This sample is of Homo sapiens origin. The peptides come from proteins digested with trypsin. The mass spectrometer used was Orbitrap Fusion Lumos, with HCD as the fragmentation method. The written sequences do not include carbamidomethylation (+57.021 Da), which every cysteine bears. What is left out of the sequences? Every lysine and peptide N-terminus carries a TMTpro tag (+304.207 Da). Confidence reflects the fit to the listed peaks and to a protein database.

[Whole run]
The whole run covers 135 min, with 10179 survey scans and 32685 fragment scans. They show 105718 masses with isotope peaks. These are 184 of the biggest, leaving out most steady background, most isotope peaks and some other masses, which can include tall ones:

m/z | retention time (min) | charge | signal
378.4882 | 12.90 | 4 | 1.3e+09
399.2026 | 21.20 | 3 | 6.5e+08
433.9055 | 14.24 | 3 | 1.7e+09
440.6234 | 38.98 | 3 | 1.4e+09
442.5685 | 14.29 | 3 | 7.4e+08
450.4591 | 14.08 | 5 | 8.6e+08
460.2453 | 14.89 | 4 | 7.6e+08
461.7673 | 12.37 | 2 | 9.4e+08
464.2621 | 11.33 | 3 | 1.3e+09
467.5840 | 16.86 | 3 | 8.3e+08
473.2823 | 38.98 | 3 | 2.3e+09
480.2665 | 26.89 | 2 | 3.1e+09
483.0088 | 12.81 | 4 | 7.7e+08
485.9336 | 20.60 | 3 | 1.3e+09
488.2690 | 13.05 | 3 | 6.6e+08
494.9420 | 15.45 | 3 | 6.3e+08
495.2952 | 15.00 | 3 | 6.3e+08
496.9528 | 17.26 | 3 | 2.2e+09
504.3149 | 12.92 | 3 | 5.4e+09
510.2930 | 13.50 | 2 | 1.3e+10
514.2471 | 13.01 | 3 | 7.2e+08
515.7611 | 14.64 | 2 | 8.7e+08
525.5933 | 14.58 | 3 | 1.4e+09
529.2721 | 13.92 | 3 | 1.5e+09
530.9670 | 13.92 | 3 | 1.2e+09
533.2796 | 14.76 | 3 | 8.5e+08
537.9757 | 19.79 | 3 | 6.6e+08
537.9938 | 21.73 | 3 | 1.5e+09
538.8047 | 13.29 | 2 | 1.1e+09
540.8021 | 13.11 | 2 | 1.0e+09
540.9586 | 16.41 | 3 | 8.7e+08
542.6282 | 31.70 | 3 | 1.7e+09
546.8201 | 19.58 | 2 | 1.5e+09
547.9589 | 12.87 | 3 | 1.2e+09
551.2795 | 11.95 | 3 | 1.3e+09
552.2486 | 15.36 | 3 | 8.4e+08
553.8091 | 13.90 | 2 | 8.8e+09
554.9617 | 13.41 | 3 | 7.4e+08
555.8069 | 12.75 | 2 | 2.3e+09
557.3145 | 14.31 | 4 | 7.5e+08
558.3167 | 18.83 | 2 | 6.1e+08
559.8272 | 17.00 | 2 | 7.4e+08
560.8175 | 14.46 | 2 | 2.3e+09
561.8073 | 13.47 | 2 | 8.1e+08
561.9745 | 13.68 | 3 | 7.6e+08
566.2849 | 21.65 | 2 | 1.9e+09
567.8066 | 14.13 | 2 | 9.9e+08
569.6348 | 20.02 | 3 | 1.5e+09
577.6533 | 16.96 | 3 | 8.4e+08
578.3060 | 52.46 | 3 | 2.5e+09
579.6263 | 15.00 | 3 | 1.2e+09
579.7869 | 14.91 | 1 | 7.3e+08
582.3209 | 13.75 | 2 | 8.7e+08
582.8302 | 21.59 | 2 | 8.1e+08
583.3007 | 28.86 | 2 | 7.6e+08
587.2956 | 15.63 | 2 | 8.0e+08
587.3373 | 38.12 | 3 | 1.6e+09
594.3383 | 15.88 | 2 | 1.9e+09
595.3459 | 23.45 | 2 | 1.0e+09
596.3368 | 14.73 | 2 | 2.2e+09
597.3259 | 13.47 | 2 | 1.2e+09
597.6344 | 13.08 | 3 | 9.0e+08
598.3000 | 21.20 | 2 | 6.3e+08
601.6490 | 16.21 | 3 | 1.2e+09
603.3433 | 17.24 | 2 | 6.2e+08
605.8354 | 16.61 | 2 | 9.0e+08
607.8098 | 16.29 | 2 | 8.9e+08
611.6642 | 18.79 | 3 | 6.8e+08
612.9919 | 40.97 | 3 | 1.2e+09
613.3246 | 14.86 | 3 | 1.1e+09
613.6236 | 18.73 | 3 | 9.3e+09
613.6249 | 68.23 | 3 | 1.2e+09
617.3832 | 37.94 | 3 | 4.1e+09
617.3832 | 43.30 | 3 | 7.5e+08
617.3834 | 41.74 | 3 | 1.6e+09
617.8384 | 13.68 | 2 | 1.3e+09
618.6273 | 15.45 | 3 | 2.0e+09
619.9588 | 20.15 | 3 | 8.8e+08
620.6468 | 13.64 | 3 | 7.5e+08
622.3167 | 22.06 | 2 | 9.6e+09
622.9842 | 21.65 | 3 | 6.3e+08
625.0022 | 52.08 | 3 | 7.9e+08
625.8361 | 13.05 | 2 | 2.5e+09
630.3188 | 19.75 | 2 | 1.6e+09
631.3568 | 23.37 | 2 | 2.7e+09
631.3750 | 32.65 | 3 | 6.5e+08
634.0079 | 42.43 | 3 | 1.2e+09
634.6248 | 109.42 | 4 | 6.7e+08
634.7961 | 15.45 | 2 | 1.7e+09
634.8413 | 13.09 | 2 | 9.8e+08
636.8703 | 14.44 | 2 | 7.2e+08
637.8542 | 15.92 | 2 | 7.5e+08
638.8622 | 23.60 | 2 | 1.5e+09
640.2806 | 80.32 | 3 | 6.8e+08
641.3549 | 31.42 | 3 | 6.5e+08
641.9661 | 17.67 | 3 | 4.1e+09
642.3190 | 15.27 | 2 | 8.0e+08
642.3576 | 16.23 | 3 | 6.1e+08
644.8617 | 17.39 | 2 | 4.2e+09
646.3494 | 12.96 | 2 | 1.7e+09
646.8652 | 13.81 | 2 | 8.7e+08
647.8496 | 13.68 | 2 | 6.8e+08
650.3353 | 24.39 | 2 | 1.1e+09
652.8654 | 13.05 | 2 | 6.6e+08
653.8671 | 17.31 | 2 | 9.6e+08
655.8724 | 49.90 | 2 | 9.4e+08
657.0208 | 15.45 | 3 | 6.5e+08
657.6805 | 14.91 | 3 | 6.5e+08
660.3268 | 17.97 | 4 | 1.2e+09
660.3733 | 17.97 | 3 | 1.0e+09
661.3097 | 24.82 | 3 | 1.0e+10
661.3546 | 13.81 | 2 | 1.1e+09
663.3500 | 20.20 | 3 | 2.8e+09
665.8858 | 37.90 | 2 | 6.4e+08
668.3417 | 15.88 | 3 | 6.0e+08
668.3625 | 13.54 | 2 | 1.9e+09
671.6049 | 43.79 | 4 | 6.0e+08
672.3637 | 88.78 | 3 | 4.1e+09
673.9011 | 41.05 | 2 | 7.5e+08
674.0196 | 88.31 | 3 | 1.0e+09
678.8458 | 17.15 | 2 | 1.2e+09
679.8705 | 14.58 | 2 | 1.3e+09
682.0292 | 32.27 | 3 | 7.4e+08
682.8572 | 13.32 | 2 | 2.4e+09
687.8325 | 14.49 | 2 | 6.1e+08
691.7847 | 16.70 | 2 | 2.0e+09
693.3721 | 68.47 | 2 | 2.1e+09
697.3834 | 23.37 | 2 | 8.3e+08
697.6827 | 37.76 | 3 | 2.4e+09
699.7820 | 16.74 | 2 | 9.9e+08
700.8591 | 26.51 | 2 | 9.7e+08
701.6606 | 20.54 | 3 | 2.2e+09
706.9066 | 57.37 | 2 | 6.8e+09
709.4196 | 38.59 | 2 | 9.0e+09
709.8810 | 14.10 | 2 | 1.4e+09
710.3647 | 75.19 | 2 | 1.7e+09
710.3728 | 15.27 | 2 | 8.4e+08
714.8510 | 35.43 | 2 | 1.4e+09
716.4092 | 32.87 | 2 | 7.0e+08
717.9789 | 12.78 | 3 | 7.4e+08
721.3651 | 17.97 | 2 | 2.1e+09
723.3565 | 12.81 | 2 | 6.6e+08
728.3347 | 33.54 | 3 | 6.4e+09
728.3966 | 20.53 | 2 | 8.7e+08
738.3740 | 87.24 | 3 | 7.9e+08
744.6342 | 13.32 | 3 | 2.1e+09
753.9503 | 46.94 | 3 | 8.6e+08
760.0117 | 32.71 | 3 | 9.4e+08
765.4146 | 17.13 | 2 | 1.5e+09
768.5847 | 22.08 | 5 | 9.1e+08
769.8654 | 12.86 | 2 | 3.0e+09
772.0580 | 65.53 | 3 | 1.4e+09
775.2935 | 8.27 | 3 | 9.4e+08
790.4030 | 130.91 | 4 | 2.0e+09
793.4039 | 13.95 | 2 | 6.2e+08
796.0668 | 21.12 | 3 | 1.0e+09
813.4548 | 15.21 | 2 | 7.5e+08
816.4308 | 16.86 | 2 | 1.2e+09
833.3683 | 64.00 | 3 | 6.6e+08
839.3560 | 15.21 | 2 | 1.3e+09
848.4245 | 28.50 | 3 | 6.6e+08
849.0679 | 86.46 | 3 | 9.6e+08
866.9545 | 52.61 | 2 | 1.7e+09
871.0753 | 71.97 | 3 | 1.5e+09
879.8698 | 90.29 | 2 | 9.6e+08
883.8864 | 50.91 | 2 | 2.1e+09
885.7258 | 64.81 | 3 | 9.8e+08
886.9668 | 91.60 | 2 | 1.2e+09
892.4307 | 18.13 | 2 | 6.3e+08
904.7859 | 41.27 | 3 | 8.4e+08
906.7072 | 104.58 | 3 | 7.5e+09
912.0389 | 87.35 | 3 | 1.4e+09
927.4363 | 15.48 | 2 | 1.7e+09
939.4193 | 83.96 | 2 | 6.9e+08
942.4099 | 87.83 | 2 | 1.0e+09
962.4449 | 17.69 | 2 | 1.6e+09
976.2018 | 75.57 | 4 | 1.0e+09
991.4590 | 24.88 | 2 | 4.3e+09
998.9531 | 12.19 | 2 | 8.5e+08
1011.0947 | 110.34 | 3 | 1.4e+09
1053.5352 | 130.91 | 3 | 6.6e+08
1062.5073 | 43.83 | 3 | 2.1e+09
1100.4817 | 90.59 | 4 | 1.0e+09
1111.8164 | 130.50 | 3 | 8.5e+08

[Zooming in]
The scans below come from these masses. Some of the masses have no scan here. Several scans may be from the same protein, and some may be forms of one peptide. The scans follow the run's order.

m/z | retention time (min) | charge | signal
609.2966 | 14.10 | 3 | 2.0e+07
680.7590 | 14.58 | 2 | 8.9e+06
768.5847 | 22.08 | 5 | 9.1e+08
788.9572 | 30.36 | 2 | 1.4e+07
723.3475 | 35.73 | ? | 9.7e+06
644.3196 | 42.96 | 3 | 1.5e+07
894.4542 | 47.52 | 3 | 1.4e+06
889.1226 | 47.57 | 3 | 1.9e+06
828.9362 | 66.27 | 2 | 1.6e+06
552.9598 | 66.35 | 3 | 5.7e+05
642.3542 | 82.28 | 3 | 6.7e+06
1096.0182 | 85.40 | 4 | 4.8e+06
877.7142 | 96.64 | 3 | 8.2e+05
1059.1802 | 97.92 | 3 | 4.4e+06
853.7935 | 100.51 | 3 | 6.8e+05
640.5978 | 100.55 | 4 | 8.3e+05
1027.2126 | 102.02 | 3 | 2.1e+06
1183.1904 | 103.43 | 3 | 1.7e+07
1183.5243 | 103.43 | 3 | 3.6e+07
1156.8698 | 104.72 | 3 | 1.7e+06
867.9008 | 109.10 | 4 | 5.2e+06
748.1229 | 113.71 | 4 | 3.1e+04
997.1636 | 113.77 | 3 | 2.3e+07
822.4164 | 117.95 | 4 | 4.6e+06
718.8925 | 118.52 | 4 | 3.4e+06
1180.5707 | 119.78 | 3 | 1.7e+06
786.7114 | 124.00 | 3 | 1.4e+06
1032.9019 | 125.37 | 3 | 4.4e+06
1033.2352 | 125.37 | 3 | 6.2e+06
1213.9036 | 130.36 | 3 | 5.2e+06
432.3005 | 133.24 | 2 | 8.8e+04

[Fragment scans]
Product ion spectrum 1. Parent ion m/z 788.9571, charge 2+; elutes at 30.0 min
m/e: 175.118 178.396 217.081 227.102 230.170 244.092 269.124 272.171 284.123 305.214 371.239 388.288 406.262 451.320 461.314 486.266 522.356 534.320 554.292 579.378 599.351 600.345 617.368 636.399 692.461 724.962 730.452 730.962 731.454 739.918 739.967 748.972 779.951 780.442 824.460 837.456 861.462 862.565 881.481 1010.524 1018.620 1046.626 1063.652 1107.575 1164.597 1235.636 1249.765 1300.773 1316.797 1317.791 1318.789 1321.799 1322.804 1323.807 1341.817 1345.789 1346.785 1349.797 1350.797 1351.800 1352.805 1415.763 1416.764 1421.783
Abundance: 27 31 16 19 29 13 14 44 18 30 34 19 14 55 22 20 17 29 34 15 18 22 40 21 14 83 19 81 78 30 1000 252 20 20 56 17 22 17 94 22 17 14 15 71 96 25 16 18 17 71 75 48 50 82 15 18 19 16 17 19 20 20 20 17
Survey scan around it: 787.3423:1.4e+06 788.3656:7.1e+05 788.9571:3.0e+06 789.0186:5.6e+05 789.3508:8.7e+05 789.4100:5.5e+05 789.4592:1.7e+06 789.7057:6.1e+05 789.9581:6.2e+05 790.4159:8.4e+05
Candidates, best first:
1. RSS[+79.9663]LLNAK, low
2. RS[+79.9663]SLLNAK, very low
3. RSS[+79.9663]ILNAK, very low
Fragment matches, assuming the first: 451.320 y1, 522.356 y2, 636.399 y3, 862.565 y5, 461.314 b1, 1018.620 y7-H3PO4, 617.368 b3-H3PO4, 730.452 b4-H3PO4, 739.967 precursor-H3PO4++, 779.951 precursor-H2O++, 780.442 precursor-NH3++, 305.214 tag ion

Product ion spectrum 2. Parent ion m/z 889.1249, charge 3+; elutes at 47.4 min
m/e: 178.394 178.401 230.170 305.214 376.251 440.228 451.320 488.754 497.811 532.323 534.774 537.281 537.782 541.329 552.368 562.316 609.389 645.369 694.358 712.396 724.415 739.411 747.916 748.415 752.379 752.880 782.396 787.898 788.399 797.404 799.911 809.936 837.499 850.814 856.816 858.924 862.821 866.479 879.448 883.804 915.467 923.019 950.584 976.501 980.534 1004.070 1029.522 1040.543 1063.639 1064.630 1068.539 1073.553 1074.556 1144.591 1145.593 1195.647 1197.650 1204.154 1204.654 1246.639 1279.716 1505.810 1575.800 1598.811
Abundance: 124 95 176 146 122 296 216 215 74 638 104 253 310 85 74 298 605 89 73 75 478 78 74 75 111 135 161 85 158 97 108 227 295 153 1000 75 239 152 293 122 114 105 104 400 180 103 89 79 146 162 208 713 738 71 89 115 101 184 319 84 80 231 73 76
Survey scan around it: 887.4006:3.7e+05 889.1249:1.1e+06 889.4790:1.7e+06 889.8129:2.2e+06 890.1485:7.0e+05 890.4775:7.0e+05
Candidates, best first:
1. TRS[+79.9663]EPLPPSATAPPPPGPMQPR, moderate
2. T[+79.9663]RSEPLPPSATAPPPPGPMQPR, very low
Fragment matches, assuming the first: 782.396 y7, 879.448 y8, 440.228 y8++, 976.501 y9, 488.754 y9++, 1073.553 y10, 537.281 y10++, 1144.591 y11, 1068.539 b6, 534.774 b6++, 712.396 b11-H3PO4++, 752.379 b11-H2O++, 747.916 b12-H3PO4++, 787.898 b12-H2O++, 1040.543 a6, 305.214 tag ion, 537.782 y10++ isotope, 748.415 b12-H3PO4++ isotope, 752.880 b11-H2O++ isotope, 788.399 b12-H2O++ isotope, 1074.556 y10 isotope, 1145.593 y11 isotope

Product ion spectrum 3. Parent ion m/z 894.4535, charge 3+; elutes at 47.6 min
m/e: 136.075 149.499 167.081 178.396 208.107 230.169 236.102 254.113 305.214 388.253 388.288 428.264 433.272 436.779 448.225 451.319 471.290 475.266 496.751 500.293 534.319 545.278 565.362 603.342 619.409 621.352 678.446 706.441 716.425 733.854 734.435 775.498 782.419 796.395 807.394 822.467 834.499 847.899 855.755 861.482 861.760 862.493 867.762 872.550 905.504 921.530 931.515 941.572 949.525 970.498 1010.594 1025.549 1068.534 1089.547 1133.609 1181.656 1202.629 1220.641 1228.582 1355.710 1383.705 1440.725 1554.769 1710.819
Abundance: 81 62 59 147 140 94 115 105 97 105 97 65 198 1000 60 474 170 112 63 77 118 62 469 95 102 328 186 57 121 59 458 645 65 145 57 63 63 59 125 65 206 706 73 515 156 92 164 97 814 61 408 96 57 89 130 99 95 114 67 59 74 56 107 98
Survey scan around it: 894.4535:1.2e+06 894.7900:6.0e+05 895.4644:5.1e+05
Candidates, best first:
1. QTSIQSPSSYGNS[+79.9663]SPPLNK via the M+1 peak, high
Fragment matches: 451.319 y1, 565.362 y2, 678.446 y3, 775.498 y4, 388.253 y4++, 872.550 y5, 436.779 y5++, 433.272 b1, 534.319 b2, 621.352 b3, 734.435 b4, 862.493 b5, 949.525 b6, 1133.609 b8, 1220.641 b9, 1383.705 b10, 1440.725 b11, 1554.769 b12, 428.264 y5-NH3++, 941.572 y6-H2O, 471.290 y6-H2O++, 603.342 b3-H2O, 716.425 b4-H2O, 931.515 b6-H2O, 1202.629 b9-H2O, 1710.819 b14-H3PO4, 706.441 a4, 834.499 a5, 921.530 a6, 1355.710 a10, 136.075 imm(Y), 305.214 tag ion

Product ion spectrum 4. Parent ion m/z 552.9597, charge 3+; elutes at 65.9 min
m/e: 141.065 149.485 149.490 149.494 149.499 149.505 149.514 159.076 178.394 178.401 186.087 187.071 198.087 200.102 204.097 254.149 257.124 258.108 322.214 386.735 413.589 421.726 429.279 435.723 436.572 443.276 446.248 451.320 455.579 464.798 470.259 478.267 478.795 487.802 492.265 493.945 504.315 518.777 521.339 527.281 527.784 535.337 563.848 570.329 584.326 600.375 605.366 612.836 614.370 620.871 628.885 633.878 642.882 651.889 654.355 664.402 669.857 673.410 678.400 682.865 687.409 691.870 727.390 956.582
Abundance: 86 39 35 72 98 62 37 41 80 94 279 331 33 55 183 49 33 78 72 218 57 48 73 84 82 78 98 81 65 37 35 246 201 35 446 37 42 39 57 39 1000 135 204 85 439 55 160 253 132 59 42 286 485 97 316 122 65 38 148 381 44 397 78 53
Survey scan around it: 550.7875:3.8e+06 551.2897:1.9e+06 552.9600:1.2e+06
Candidates, best first:
1. RLS[+79.9663]ELALGTGAQG, very high
Fragment matches: 204.097 y2, 435.723 b4++, 492.265 b5++, 527.784 b6++, 584.326 b7++, 612.836 b8++, 691.870 b10++, 727.390 b11++, 186.087 y2-H2O, 187.071 y2-NH3, 257.124 y3-H2O, 258.108 y3-NH3, 322.214 b3-H3PO4++, 386.735 b4-H3PO4++, 443.276 b5-H3PO4++, 956.582 b6-H3PO4, 478.795 b6-H3PO4++, 518.777 b6-H2O++, 535.337 b7-H3PO4++, 563.848 b8-H3PO4++, 614.370 b9-H3PO4++, 654.355 b9-H2O++, 642.882 b10-H3PO4++, 682.865 b10-H2O++, 678.400 b11-H3PO4++, 141.065 int GT-H2O, 159.076 int GT, 200.102 int AQ

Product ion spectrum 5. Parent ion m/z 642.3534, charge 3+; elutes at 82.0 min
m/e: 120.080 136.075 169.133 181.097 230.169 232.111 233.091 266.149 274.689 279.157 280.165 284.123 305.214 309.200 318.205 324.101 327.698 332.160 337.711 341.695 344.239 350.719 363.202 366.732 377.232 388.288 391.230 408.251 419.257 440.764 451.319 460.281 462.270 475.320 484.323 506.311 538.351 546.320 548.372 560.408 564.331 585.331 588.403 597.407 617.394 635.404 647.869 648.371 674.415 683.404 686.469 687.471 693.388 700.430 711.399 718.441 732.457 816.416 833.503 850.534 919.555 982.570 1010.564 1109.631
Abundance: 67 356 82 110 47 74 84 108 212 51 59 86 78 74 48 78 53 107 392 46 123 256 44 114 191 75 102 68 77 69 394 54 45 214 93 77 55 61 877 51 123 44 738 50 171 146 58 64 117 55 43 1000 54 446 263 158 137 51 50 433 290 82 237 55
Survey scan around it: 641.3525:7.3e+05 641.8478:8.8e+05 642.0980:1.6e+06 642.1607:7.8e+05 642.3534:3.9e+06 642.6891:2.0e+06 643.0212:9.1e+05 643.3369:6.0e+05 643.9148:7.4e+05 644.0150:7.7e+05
Candidates, best first:
1. GLIVYCVTS[+79.9663]PK, low
2. GLIVYCVT[+79.9663]SPK, low
Fragment matches, assuming the first: 451.319 y1, 548.372 y2, 274.689 y2++, 816.416 y4, 475.320 b2, 588.403 b3, 687.471 b4, 850.534 b5, 1010.564 b6, 1109.631 b7, 617.394 y3-H3PO4, 309.200 y3-H3PO4++, 718.441 y4-H3PO4, 560.408 a3, 982.570 a6, 324.101 int YC, 136.075 imm(Y), 305.214 tag ion

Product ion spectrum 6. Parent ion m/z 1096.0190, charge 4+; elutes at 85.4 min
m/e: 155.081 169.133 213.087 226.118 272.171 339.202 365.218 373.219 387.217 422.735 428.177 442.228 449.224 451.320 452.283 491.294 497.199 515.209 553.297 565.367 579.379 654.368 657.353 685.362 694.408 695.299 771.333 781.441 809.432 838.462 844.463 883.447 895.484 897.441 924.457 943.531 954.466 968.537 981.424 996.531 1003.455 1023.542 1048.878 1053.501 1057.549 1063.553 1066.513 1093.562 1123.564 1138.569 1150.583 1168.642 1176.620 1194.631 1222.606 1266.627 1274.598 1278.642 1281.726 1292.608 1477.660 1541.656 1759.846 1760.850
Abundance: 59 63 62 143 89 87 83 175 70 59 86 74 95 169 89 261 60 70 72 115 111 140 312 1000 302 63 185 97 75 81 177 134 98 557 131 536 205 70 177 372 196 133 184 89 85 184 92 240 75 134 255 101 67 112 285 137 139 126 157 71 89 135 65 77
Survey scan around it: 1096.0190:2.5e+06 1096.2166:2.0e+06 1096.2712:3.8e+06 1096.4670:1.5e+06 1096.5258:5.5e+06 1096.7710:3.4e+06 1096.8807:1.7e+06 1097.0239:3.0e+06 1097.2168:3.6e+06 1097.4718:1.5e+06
Candidates, best first:
1. GPES[+79.9663]PELPTPSENSMPPGLSTPTASQEGAGPVPDPSQPTR, high
Fragment matches: 373.219 y3, 685.362 y6, 897.441 y8, 449.224 y8++, 1093.562 y10, 1150.583 y11, 1278.642 y13, 1222.606 y25++, 981.424 b6, 1292.608 b9, 657.353 b4-H3PO4, 883.447 b6-H3PO4, 996.531 b7-H3PO4, 1194.631 b9-H3PO4, 1274.598 b9-H2O, 155.081 int PG, 213.087 int PD, 226.118 int QP, 365.218 int PPGL, 428.177 int PSEN, 515.209 int PSENS, 553.297 int PPGLST

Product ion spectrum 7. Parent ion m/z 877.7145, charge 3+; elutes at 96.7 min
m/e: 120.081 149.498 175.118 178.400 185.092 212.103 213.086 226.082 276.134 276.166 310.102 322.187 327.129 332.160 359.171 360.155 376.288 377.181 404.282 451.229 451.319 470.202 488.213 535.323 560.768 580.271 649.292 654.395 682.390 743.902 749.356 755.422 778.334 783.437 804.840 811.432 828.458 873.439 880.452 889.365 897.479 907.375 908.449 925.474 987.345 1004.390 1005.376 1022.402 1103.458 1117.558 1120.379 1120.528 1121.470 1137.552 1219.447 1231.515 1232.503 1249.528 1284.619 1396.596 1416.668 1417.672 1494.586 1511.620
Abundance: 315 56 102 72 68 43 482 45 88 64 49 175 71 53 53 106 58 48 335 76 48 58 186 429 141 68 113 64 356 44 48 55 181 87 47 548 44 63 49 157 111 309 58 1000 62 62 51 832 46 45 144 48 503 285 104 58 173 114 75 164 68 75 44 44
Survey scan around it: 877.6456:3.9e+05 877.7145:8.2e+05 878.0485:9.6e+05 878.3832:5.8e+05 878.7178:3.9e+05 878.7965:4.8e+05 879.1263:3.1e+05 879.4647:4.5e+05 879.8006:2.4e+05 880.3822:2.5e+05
Candidates, best first:
1. VMFENPDFQVDEES[+79.9663]EEFR, very high
Fragment matches: 175.118 y1, 322.187 y2, 451.229 y3, 580.271 y4, 1120.379 y8, 1219.447 y9, 1494.586 y11, 404.282 b1, 535.323 b2, 682.390 b3, 811.432 b4, 925.474 b5, 1137.552 b7, 1284.619 b8, 649.292 y5-H3PO4, 778.334 y6-H3PO4, 907.375 y7-H3PO4, 987.345 y7-H2O, 1022.402 y8-H3PO4, 1121.470 y9-H3PO4, 1249.528 y10-H3PO4, 1396.596 y11-H3PO4, 1511.620 y12-H3PO4, 804.840 y13-H3PO4++, 908.449 b5-NH3, 1120.528 b7-NH3, 376.288 a1, 654.395 a3, 783.437 a4, 897.479 a5, 185.092 int PD-CO, 212.103 int NP, 213.086 int PD, 276.134 int FQ, 327.129 int NPD, 360.155 int PDF, 488.213 int FENP, 120.081 imm(F)

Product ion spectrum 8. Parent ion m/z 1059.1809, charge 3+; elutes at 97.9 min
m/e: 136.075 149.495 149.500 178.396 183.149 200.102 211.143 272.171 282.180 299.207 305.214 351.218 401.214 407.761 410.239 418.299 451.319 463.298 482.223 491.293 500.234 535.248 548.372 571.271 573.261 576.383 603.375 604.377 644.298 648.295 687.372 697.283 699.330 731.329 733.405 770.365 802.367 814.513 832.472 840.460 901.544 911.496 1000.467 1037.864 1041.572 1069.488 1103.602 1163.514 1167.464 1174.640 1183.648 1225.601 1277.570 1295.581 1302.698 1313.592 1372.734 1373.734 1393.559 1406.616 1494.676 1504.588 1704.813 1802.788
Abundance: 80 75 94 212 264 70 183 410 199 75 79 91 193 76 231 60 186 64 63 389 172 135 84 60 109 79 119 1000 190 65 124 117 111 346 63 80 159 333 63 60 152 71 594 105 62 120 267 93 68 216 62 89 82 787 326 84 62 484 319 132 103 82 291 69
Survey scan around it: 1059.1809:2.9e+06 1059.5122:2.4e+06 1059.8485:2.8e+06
Candidates, best first:
1. WIPLSSDAQAPLAQPES[+79.9663]PTASAGDEPR, very high
Fragment matches: 272.171 y2, 401.214 y3, 573.261 y5, 644.298 y6, 731.329 y7, 802.367 y8, 1000.467 y10, 1167.464 y11, 1393.559 y13, 697.283 y13++, 1802.788 y17, 491.293 b1, 604.377 b2, 814.513 b4, 901.544 b5, 1103.602 b7, 1174.640 b8, 1302.698 b9, 1373.734 b10, 1069.488 y11-H3PO4, 535.248 y11-H3PO4++, 1295.581 y13-H3PO4, 648.295 y13-H3PO4++, 1504.588 y14-NH3, 1494.676 y15-H3PO4, 1704.813 y17-H3PO4, 1277.570 y25-H2O++, 463.298 a1, 576.383 a2, 183.149 int IP-CO, 200.102 int AQ, 211.143 int IP, 282.180 int APL, 410.239 int QAPL, 500.234 int PLSSD, 571.271 int PLSSDA, 305.214 tag ion

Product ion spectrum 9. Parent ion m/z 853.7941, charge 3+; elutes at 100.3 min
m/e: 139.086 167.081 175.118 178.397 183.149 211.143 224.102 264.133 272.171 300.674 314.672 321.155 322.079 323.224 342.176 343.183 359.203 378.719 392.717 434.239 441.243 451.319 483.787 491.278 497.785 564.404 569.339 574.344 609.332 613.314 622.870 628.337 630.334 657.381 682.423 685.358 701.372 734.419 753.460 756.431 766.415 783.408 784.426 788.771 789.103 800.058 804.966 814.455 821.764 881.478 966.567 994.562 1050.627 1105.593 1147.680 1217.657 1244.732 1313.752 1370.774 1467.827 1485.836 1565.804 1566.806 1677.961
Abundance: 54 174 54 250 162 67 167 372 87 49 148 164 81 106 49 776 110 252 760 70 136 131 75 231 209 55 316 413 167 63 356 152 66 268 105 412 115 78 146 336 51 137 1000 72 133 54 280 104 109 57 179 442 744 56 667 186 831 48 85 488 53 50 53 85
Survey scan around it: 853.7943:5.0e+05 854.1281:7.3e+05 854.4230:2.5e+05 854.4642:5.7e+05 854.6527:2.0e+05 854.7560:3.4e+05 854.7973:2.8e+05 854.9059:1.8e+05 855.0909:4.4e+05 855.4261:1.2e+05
Candidates, best first:
1. ADHGVPLPGS[+79.9663]PPPTVALPLPSR, very high
Fragment matches: 175.118 y1, 359.203 y3, 569.339 y5, 682.423 y6, 753.460 y7, 1050.627 y10, 1147.680 y11, 574.344 y11++, 1244.732 y12, 622.870 y12++, 1565.804 y15, 783.408 y15++, 491.278 b2, 628.337 b3, 314.672 b3++, 685.358 b4, 343.183 b4++, 784.426 b5, 392.717 b5++, 881.478 b6, 441.243 b6++, 994.562 b7, 497.785 b7++, 342.176 y3-NH3, 1313.752 y13-H3PO4, 657.381 y13-H3PO4++, 1370.774 y14-H3PO4, 1467.827 y15-H3PO4, 734.419 y15-H3PO4++, 1677.961 y17-H3PO4, 766.415 b5-H2O, 1217.657 b10-H3PO4, 609.332 b10-H3PO4++, 756.431 a5, 966.567 a7, 183.149 int PL-CO, 211.143 int PL, 322.079 int PGS[+79.9663], 1566.806 y15 isotope

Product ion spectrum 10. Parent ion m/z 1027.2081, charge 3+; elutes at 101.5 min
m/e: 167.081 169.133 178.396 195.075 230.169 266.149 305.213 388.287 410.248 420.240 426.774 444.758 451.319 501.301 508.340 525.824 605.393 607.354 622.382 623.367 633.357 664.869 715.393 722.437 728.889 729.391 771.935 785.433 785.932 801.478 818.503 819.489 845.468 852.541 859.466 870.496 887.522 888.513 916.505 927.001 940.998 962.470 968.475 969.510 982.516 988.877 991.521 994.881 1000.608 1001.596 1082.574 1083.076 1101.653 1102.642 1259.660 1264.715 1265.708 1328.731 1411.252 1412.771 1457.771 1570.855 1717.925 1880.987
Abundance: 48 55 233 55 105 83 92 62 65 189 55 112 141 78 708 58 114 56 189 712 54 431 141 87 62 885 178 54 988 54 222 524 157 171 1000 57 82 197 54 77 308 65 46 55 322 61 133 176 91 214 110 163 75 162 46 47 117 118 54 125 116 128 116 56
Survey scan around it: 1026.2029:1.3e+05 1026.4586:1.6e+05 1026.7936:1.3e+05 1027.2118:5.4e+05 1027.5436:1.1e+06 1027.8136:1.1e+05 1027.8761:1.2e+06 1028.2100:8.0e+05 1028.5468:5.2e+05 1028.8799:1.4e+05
Candidates, best first:
1. DKPTYDEIFYTLS[+79.9663]PVNGK, very high
Fragment matches: 451.319 y1, 508.340 y2, 622.382 y3, 818.503 y5, 420.240 b1, 852.541 b2, 426.774 b2++, 525.824 b4++, 607.354 b5++, 1328.731 b6, 664.869 b6++, 1457.771 b7, 729.391 b7++, 1570.855 b8, 785.932 b8++, 1717.925 b9, 859.466 b9++, 1880.987 b10, 940.998 b10++, 991.521 b11++, 801.478 y5-NH3, 887.522 y6-H3PO4, 968.475 y6-NH3, 1000.608 y7-H3PO4, 1101.653 y8-H3PO4, 1264.715 y9-H3PO4, 982.516 b11-H2O++, 1082.574 b13-H3PO4++, 305.213 tag ion, 1083.076 b13-H3PO4++ isotope

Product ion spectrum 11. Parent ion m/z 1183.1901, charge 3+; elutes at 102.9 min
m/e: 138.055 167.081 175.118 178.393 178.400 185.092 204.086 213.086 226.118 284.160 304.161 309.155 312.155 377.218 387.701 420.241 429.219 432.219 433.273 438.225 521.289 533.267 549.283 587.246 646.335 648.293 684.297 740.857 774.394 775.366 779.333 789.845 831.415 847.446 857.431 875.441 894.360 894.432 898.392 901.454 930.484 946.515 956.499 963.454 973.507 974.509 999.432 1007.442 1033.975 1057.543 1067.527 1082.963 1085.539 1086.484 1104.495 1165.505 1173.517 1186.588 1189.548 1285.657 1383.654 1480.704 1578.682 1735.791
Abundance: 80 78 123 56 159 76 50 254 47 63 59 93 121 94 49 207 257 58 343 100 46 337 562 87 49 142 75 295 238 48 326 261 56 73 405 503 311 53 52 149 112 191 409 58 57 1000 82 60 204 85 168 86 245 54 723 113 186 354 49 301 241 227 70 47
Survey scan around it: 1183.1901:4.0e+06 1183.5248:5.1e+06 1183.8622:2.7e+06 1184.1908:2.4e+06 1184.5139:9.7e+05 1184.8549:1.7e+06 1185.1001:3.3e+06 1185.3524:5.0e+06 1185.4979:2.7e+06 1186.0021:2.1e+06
Candidates, best first:
1. DEPQTVPDVPSFGES[+79.9663]PPLS[+79.9663]PIDMDTQER, moderate
2. DEPQTVPDVPS[+79.9663]FGESPPLS[+79.9663]PIDMDTQER, very low
Fragment matches, assuming the first: 175.118 y1, 304.161 y2, 432.219 y3, 533.267 y4, 648.293 y5, 779.333 y6, 894.360 y7, 1007.442 y8, 1104.495 y9, 1578.682 y13, 789.845 y13++, 420.241 b1, 549.283 b2, 646.335 b3, 774.394 b4, 875.441 b5, 974.509 b6, 1186.588 b8, 1285.657 b9, 1086.484 y9-H2O, 1173.517 y10-H3PO4, 1383.654 y12-H3PO4, 1480.704 y13-H3PO4, 740.857 y13-H3PO4++, 1082.963 y19-H3PO4++, 857.431 b5-H2O, 956.499 b6-H2O, 521.289 a2, 847.446 a5, 946.515 a6, 167.081 int PS-H2O, 185.092 int PS, 213.086 int PD, 226.118 int PQ, 284.160 int VPS, 312.155 int VPD

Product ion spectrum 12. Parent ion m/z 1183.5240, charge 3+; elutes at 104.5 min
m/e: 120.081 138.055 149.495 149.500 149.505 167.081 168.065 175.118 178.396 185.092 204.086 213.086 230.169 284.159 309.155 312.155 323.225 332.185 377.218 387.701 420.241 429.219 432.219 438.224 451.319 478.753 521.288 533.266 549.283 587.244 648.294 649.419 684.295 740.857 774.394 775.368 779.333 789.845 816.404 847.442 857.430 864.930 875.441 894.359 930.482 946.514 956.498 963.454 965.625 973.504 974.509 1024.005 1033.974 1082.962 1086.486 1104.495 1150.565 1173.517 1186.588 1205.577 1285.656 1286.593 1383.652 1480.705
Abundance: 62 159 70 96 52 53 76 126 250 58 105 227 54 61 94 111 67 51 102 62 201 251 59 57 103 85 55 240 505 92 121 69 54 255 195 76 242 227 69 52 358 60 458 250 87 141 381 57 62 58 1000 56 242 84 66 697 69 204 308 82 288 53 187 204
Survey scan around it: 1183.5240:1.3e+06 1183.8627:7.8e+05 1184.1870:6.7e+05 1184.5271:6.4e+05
Candidates, best first:
1. DEPQTVPDVPSFGES[+79.9663]PPLS[+79.9663]PIDMDTQER via the M+1 peak, moderate
2. DEPQTVPDVPS[+79.9663]FGESPPLS[+79.9663]PIDMDTQER via the M+1 peak, very low
Fragment matches, assuming the first: 175.118 y1, 432.219 y3, 533.266 y4, 648.294 y5, 779.333 y6, 894.359 y7, 1104.495 y9, 789.845 y13++, 420.241 b1, 549.283 b2, 774.394 b4, 875.441 b5, 974.509 b6, 1186.588 b8, 1285.656 b9, 1086.486 y9-H2O, 1173.517 y10-H3PO4, 1286.593 y11-H3PO4, 1383.652 y12-H3PO4, 1480.705 y13-H3PO4, 740.857 y13-H3PO4++, 1082.962 y19-H3PO4++, 857.430 b5-H2O, 956.498 b6-H2O, 521.288 a2, 847.442 a5, 946.514 a6, 167.081 int PS-H2O, 185.092 int PS, 213.086 int PD, 284.159 int VPS, 312.155 int VPD, 120.081 imm(F)

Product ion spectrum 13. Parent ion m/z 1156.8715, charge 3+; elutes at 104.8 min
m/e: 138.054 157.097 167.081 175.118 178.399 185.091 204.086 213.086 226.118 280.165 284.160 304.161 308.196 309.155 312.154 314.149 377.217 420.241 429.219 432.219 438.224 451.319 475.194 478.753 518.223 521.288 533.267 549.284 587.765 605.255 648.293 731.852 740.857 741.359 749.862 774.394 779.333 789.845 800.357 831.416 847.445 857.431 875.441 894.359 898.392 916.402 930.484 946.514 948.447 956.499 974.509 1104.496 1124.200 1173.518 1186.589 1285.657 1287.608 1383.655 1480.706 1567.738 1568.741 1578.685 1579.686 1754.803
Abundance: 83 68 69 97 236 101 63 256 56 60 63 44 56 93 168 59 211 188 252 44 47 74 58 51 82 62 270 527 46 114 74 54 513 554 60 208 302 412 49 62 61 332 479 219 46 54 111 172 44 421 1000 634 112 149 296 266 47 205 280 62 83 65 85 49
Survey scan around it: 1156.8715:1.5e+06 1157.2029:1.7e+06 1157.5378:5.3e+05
Candidates, best first:
1. DEPQTVPDVPSFGESPPLS[+79.9663]PIDMDTQER via the M+1 peak, very high
Fragment matches: 175.118 y1, 304.161 y2, 432.219 y3, 533.267 y4, 648.293 y5, 779.333 y6, 894.359 y7, 1104.496 y9, 1578.685 y13, 789.845 y13++, 420.241 b1, 549.284 b2, 774.394 b4, 875.441 b5, 974.509 b6, 1186.589 b8, 1285.657 b9, 1173.518 y10-H3PO4, 1383.655 y12-H3PO4, 1480.706 y13-H3PO4, 740.857 y13-H3PO4++, 1567.738 y14-H3PO4, 857.431 b5-H2O, 956.499 b6-H2O, 521.288 a2, 847.445 a5, 946.514 a6, 157.097 int PS-CO, 167.081 int PS-H2O, 185.091 int PS, 213.086 int PD, 226.118 int PQ, 284.160 int VPS, 308.196 int PPL, 312.154 int VPD, 475.194 int PPLS[+79.9663], 518.223 int PSFGE, 605.255 int PSFGES, 741.359 y13-H3PO4++ isotope, 1568.741 y14-H3PO4 isotope, 1579.686 y13 isotope

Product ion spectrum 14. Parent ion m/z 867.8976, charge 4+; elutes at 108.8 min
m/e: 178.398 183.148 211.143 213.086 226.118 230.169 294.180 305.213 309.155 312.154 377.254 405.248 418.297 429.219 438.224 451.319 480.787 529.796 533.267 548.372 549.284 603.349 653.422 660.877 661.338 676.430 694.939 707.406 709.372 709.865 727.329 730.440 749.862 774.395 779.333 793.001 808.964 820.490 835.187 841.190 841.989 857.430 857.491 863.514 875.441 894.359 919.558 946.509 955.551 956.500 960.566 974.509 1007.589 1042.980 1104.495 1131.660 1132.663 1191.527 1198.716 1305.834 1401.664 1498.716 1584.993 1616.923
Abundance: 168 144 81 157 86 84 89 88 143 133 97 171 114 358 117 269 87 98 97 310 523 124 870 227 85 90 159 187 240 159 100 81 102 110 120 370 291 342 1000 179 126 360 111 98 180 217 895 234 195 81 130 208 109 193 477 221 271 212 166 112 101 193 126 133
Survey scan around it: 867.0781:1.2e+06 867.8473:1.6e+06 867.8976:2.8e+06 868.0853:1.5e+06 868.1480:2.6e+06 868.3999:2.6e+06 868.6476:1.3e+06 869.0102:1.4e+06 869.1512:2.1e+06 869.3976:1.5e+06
Candidates, best first:
1. DEPQTVPDVPSFGES[+79.9663]PPLSPIDMDTQER via the M+1 peak, moderate
2. DEPQTVPDVPS[+79.9663]FGESPPLSPIDMDTQER via the M+1 peak, very low
Fragment matches, assuming the first: 533.267 y4, 779.333 y6, 894.359 y7, 1104.495 y9, 1191.527 y10, 1401.664 y12, 1498.716 y13, 749.862 y13++, 549.284 b2, 774.395 b4, 875.441 b5, 974.509 b6, 1042.980 y19-H3PO4++, 857.430 b5-H2O, 956.500 b6-H2O, 946.509 a6, 312.154 int VPD, 305.213 tag ion

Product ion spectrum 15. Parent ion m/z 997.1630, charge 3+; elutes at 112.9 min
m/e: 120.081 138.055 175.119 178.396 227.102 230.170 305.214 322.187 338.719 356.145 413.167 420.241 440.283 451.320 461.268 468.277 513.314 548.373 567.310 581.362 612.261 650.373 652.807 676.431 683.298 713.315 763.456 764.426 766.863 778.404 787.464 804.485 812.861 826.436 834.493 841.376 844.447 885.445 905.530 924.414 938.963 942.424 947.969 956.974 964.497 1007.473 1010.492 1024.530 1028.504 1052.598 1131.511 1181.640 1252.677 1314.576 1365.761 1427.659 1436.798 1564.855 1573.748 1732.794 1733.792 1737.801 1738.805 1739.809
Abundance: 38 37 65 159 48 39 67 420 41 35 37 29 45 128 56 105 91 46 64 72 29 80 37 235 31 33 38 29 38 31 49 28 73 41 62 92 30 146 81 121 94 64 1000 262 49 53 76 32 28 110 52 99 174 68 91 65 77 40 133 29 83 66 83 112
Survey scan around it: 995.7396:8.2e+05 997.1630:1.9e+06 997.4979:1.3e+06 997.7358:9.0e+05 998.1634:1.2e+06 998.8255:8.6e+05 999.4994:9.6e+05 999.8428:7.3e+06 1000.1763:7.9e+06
Candidates, best first:
1. SS[+79.9663]PGQTPEEGAQALAEFAALHGPALR, high
2. S[+79.9663]SPGQTPEEGAQALAEFAALHGPALR, very low
Fragment matches, assuming the first: 175.119 y1, 513.314 y5, 650.373 y6, 763.456 y7, 834.493 y8, 905.530 y9, 1052.598 y10, 1181.640 y11, 1252.677 y12, 1365.761 y13, 1436.798 y14, 1564.855 y15, 1024.530 y20++, 713.315 b4, 841.376 b5, 942.424 b6, 1737.801 b14, 461.268 b2-H3PO4, 844.447 b6-H3PO4, 924.414 b6-H2O, 964.497 precursor-H3PO4+++, 322.187 int ALH, 356.145 int PEE, 413.167 int PEEG, 612.261 int PEEGAQ, 120.081 imm(F), 305.214 tag ion, 1738.805 b14 isotope, 1739.809 b14 2nd isotope

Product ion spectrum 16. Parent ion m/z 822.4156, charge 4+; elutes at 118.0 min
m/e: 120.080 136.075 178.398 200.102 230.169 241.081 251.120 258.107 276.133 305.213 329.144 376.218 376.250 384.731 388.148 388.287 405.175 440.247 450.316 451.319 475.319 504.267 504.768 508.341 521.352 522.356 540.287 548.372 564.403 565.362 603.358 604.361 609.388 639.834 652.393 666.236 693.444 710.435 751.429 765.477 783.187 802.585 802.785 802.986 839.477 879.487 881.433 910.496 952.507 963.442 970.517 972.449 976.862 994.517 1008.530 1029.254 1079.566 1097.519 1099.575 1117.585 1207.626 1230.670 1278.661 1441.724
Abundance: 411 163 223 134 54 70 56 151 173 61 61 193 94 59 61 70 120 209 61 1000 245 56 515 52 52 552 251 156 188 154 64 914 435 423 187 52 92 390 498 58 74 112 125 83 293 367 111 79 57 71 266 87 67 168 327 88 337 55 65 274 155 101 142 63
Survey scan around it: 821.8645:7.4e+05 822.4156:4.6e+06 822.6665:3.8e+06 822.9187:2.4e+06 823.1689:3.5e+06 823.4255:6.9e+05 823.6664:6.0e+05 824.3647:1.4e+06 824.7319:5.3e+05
Candidates, best first:
1. AVEFQEAQAYADDNSLLFMETSAK, very high
Fragment matches: 451.319 y1, 522.356 y2, 609.388 y3, 710.435 y4, 839.477 y5, 970.517 y6, 1117.585 y7, 1230.670 y8, 376.250 b1, 475.319 b2, 604.361 b3, 751.429 b4, 879.487 b5, 1008.530 b6, 1079.566 b7, 1207.626 b8, 1278.661 b9, 1441.724 b10, 952.507 y6-H2O, 1099.575 y7-H2O, 200.102 int AQ, 258.107 int QE, 276.133 int FQ, 329.144 int QEA, 405.175 int EFQ, 120.080 imm(F), 136.075 imm(Y), 305.213 tag ion

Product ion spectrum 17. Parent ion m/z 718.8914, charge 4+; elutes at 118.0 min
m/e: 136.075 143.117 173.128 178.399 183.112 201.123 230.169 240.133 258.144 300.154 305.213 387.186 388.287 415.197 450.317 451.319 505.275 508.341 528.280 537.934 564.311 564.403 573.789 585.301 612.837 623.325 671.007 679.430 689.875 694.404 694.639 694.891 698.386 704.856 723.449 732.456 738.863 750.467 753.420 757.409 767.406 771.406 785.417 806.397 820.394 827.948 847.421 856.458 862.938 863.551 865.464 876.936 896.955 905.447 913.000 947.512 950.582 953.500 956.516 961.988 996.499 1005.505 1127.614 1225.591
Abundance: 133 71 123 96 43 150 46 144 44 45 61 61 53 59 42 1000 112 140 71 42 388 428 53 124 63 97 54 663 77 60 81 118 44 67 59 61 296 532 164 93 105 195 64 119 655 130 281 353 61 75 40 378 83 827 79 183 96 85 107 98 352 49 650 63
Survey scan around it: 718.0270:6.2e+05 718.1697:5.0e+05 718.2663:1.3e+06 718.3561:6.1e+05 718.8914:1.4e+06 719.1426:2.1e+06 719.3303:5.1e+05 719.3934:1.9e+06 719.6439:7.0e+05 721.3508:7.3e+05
Candidates, best first:
1. YREPPPT[+79.9663]PPGYLGISLADLK, very high
Fragment matches: 451.319 y1, 564.403 y2, 679.430 y3, 750.467 y4, 863.551 y5, 950.582 y6, 753.420 b3, 1225.591 b7, 738.863 b10++, 820.394 b11++, 876.936 b12++, 905.447 b13++, 961.988 b14++, 1005.505 b15++, 732.456 y4-H2O, 1127.614 b7-H3PO4, 564.311 b7-H3PO4++, 612.837 b8-H3PO4++, 689.875 b10-H3PO4++, 771.406 b11-H3PO4++, 827.948 b12-H3PO4++, 856.458 b13-H3PO4++, 913.000 b14-H3PO4++, 956.516 b15-H3PO4++, 996.499 b15-H2O++, 694.404 precursor-H3PO4++++, 173.128 int IS-CO, 183.112 int IS-H2O, 201.123 int IS, 240.133 int GIS-H2O, 258.144 int GIS, 300.154 int LAD, 387.186 int SLAD, 415.197 int PPGY, 528.280 int PPGYL, 585.301 int PPGYLG, 136.075 imm(Y), 305.213 tag ion

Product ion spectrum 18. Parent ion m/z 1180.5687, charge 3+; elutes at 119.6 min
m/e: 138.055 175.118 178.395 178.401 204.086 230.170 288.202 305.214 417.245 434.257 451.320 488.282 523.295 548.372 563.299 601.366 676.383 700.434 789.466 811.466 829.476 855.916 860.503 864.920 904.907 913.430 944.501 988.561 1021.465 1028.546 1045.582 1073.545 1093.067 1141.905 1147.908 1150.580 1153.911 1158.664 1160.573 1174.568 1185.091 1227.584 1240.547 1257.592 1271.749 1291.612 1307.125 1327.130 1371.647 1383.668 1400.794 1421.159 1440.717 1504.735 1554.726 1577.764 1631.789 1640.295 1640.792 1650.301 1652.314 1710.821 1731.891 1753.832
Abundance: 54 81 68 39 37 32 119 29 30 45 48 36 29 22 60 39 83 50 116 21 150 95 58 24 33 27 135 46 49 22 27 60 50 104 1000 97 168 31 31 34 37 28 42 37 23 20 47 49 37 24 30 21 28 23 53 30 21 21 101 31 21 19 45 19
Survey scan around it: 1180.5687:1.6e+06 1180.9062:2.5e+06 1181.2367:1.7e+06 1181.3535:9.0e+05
Candidates, best first:
1. EELIAQGLLESEDRPAEDS[+79.9663]EDEVLAELR, very high
Fragment matches: 175.118 y1, 288.202 y2, 417.245 y3, 488.282 y4, 601.366 y5, 700.434 y6, 829.476 y7, 944.501 y8, 1073.545 y9, 1240.547 y10, 904.907 y15++, 434.257 b1, 563.299 b2, 676.383 b3, 789.466 b4, 860.503 b5, 988.561 b6, 1045.582 b7, 1158.664 b8, 1271.749 b9, 1400.794 b10, 1731.891 b13, 1028.546 b16++, 1093.067 b17++, 1150.580 b18++, 811.466 y7-H2O, 1257.592 y11-H3PO4, 1554.726 y14-H3PO4, 1710.821 y15-H3PO4, 855.916 y15-H3PO4++, 913.430 y16-H3PO4++, 1021.465 y18-H3PO4++, 1227.584 y22-H3PO4++, 1291.612 y23-H3PO4++, 1327.130 y24-H3PO4++, 1383.668 y25-H3PO4++, 1504.735 y27-H3PO4++, 1185.091 b19-H3PO4++, 1307.125 b21-H3PO4++, 1371.647 b22-H3PO4++, 1577.764 b26-H3PO4++, 1147.908 precursor-H3PO4+++, 1174.568 precursor-H2O+++, 305.214 tag ion

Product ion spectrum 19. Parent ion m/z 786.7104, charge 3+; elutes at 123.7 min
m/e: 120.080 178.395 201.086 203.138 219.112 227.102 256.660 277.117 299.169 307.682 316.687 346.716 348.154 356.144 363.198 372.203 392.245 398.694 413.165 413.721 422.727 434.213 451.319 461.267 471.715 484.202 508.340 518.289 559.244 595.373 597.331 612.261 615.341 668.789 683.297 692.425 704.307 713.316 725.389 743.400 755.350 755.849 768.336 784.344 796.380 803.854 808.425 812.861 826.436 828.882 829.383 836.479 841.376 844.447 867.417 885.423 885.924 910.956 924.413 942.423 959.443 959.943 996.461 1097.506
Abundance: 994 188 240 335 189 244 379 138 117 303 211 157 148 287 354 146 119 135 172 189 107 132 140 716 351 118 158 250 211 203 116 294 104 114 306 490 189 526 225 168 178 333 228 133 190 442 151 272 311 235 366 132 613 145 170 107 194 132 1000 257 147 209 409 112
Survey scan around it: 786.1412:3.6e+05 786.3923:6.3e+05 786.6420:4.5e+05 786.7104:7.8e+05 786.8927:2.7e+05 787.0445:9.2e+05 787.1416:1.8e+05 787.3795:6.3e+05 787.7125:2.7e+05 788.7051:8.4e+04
Against scan 15, this peptide measures about 631.36 Da lighter. Recurring here: that scan's b4, b5 and b6. Shifted by that mass: that scan's y8 to 203.138 (y2 here).
Candidates, best first:
1. SS[+79.9663]PGQTPEEGAQALAEFAAL, high
Fragment matches: 203.138 y2, 392.245 b1, 559.244 b2, 713.316 b4, 841.376 b5, 942.423 b6, 461.267 b2-H3PO4, 615.341 b4-H3PO4, 743.400 b5-H3PO4, 844.447 b6-H3PO4, 924.413 b6-H2O, 348.154 int AEF, 356.144 int PEE, 413.165 int PEEG, 484.202 int PEEGA, 612.261 int PEEGAQ, 120.080 imm(F)

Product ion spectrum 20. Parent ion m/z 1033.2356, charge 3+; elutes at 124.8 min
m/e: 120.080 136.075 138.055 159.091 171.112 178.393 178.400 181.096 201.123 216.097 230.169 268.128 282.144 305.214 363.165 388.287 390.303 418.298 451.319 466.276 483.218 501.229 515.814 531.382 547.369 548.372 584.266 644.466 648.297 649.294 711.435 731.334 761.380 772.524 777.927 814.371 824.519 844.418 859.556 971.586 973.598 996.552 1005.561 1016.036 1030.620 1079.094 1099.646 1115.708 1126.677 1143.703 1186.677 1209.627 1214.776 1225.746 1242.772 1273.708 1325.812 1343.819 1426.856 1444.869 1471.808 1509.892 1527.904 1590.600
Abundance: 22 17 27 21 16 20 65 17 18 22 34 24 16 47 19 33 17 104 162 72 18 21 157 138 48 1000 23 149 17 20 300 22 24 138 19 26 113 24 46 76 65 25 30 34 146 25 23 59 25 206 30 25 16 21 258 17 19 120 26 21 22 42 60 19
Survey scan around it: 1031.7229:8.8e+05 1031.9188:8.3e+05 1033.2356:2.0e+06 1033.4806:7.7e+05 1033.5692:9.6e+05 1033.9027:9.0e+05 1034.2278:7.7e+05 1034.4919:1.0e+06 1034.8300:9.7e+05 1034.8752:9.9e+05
Candidates, best first:
1. LIIQSNGLVTTT[+79.9663]PTSSQFLYPK via the M+1 peak, very high
Fragment matches: 451.319 y1, 548.372 y2, 711.435 y3, 824.519 y4, 971.586 y5, 1099.646 y6, 1186.677 y7, 1273.708 y8, 1471.808 y10, 418.298 b1, 531.382 b2, 644.466 b3, 772.524 b4, 859.556 b5, 973.598 b6, 1030.620 b7, 1143.703 b8, 1242.772 b9, 1343.819 b10, 1444.869 b11, 777.927 y11-H3PO4++, 1126.677 b8-NH3, 1225.746 b9-NH3, 1325.812 b10-H2O, 1426.856 b11-H2O, 1527.904 b12-H3PO4, 390.303 a1, 1115.708 a8, 1214.776 a9, 171.112 int GL, 201.123 int VT, 216.097 int QS, 363.165 int SQF, 501.229 int PTSSQ, 648.297 int PTSSQF, 120.080 imm(F), 136.075 imm(Y), 305.214 tag ion, 649.294 int PTSSQF isotope

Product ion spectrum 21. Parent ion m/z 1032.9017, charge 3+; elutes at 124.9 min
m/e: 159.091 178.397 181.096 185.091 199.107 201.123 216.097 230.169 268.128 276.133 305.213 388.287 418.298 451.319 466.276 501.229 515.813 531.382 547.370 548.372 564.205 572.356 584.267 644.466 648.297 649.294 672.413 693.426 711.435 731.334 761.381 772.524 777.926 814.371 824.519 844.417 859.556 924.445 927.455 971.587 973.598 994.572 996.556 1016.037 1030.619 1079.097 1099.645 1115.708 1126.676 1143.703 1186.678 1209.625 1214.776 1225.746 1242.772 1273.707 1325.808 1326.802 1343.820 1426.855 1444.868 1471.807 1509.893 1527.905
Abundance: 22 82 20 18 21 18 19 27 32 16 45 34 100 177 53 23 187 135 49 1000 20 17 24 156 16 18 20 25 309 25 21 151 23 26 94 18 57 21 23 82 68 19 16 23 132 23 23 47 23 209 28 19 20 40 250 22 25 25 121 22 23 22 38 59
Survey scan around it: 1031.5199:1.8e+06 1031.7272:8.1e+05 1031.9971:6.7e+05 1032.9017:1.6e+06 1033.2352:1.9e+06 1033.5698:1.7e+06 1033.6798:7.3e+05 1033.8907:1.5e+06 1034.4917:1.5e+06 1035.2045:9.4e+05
Candidates, best first:
1. LIIQSNGLVTTT[+79.9663]PTSSQFLYPK, very high
Fragment matches: 451.319 y1, 548.372 y2, 711.435 y3, 824.519 y4, 971.587 y5, 1099.645 y6, 1186.678 y7, 1273.707 y8, 1471.807 y10, 418.298 b1, 531.382 b2, 644.466 b3, 772.524 b4, 859.556 b5, 973.598 b6, 1030.619 b7, 1143.703 b8, 1242.772 b9, 1343.820 b10, 1444.868 b11, 693.426 y3-H2O, 777.926 y11-H3PO4++, 1126.676 b8-NH3, 1225.746 b9-NH3, 1325.808 b10-H2O, 1326.802 b10-NH3, 1426.855 b11-H2O, 1527.905 b12-H3PO4, 1115.708 a8, 1214.776 a9, 181.096 int PT-H2O, 199.107 int PT, 201.123 int VT, 216.097 int QS, 276.133 int QF, 501.229 int PTSSQ, 648.297 int PTSSQF, 305.213 tag ion

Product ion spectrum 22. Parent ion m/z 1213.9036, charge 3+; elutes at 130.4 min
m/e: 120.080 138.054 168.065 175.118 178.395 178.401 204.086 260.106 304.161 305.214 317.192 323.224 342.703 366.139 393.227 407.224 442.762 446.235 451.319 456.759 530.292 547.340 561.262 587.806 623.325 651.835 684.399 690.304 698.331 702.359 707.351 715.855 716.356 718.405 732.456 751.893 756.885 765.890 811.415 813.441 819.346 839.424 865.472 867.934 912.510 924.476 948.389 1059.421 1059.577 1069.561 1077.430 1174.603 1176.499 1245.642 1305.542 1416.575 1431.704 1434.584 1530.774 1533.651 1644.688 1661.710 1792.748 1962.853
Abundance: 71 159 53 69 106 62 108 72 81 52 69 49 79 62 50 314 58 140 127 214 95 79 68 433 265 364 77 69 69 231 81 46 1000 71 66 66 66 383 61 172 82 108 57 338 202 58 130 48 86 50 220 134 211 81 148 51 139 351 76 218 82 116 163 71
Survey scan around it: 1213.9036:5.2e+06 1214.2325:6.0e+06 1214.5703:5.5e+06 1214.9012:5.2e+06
Candidates, best first:
1. LEHEVFDAGEVFGIMQVEEVEEEEDEAAR, very high
Fragment matches: 175.118 y1, 317.192 y3, 446.235 y4, 561.262 y5, 690.304 y6, 819.346 y7, 948.389 y8, 1077.430 y9, 1176.499 y10, 1305.542 y11, 1434.584 y12, 1533.651 y13, 1661.710 y14, 1792.748 y15, 1962.853 y17, 547.340 b2, 684.399 b3, 342.703 b3++, 813.441 b4, 407.224 b4++, 912.510 b5, 456.759 b5++, 1059.577 b6, 530.292 b6++, 1174.603 b7, 587.806 b7++, 1245.642 b8, 623.325 b8++, 651.835 b9++, 1431.704 b10, 716.356 b10++, 1530.774 b11, 765.890 b11++, 839.424 b12++, 867.934 b13++, 924.476 b14++, 1059.421 y9-H2O, 1416.575 y12-H2O, 1644.688 y14-NH3, 707.351 b10-H2O++, 756.885 b11-H2O++, 260.106 int MQ, 120.080 imm(F), 305.214 tag ion

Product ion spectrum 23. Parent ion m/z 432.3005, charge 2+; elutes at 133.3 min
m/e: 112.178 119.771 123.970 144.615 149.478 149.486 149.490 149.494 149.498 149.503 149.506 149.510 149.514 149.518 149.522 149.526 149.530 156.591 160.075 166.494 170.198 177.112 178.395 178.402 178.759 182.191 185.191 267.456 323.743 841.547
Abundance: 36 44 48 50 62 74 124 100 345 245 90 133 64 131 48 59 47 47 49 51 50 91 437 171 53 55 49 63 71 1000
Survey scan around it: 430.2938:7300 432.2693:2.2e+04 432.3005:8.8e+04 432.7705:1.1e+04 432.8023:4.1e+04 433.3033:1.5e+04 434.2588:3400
Candidates, best first: not identified

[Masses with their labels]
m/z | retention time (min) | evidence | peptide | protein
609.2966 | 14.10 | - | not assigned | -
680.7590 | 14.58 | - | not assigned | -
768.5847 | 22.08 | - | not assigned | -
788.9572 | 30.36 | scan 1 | RSS[+79.9663]LLNAK (site uncertain) | RAPGEF6 (or a close relative)
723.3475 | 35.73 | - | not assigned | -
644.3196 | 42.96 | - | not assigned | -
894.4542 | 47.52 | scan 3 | QTSIQSPSSYGNS[+79.9663]SPPLNK via the M+1 peak | -
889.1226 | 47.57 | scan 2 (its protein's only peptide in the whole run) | TRS[+79.9663]EPLPPSATAPPPPGPMQPR (site uncertain) | HDAC7 (rests on one peptide)
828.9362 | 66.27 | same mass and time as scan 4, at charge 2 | RLS[+79.9663]ELALGTGAQG | MICAL1
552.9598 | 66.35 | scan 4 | RLS[+79.9663]ELALGTGAQG | MICAL1
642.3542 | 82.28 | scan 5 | GLIVYCVTS[+79.9663]PK (site uncertain) | RAPGEF6
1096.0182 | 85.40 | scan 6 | GPES[+79.9663]PELPTPSENSMPPGLSTPTASQEGAGPVPDPSQPTR | MICAL1
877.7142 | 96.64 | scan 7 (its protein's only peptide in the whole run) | VMFENPDFQVDEES[+79.9663]EEFR | NOL10 (rests on one peptide)
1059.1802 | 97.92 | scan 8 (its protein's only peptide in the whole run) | WIPLSSDAQAPLAQPES[+79.9663]PTASAGDEPR | OTUD7B (rests on one peptide)
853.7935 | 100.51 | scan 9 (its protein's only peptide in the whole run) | ADHGVPLPGS[+79.9663]PPPTVALPLPSR | USP21 (rests on one peptide)
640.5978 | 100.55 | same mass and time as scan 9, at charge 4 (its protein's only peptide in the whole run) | ADHGVPLPGS[+79.9663]PPPTVALPLPSR | USP21 (rests on one peptide)
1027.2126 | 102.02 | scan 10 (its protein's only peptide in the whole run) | DKPTYDEIFYTLS[+79.9663]PVNGK | EHD1 (rests on one peptide)
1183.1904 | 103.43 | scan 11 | DEPQTVPDVPSFGES[+79.9663]PPLS[+79.9663]PIDMDTQER (site uncertain) | JUND
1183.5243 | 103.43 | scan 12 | DEPQTVPDVPSFGES[+79.9663]PPLS[+79.9663]PIDMDTQER via the M+1 peak (site uncertain) | JUND
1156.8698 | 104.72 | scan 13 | DEPQTVPDVPSFGESPPLS[+79.9663]PIDMDTQER via the M+1 peak | JUND
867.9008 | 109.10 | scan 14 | DEPQTVPDVPSFGES[+79.9663]PPLSPIDMDTQER via the M+1 peak (site uncertain) | JUND
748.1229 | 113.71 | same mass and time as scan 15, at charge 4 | SS[+79.9663]PGQTPEEGAQALAEFAALHGPALR (site uncertain) | TTLL12
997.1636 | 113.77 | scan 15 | SS[+79.9663]PGQTPEEGAQALAEFAALHGPALR (site uncertain) | TTLL12
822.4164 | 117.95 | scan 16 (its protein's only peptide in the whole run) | AVEFQEAQAYADDNSLLFMETSAK | RAB5C (rests on one peptide)
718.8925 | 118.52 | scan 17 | YREPPPT[+79.9663]PPGYLGISLADLK | RAPGEF6
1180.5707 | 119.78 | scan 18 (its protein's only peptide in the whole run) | EELIAQGLLESEDRPAEDS[+79.9663]EDEVLAELR | TADA3 (rests on one peptide)
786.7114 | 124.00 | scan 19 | SS[+79.9663]PGQTPEEGAQALAEFAAL | TTLL12
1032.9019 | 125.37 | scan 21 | LIIQSNGLVTTT[+79.9663]PTSSQFLYPK | JUND
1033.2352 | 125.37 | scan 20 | LIIQSNGLVTTT[+79.9663]PTSSQFLYPK via the M+1 peak | JUND
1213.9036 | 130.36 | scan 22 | LEHEVFDAGEVFGIMQVEEVEEEEDEAAR | TTLL12
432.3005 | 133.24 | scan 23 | not assigned | -

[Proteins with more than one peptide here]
- Scans 1, 5 and 17: 3 peptides of Rap guanine nucleotide exchange factor 6 (RAPGEF6, Q8TEU7). These scans cover residues 1092-1099, 1486-1496 and 1501-1520 of its 1601 residues. 1 of the peptides could also come from a close relative.
- Scans 4 and 6: 2 peptides of [F-actin]-monooxygenase MICAL1 (MICAL1, Q8TDZ2). These scans cover residues 764-803 and 1055-1067 of its 1067 residues.
- Scans 11, 12, 13, 14, 20 and 21: 2 peptides of Transcription factor JunD (JUND, P17535). These scans cover residues 106-127 and 241-268 of its 347 residues.
- Scans 15, 19 and 22: 3 peptides of Tubulin--tyrosine ligase-like protein 12 (TTLL12, Q14166). These scans cover residues 15-40 and 56-84 of its 644 residues.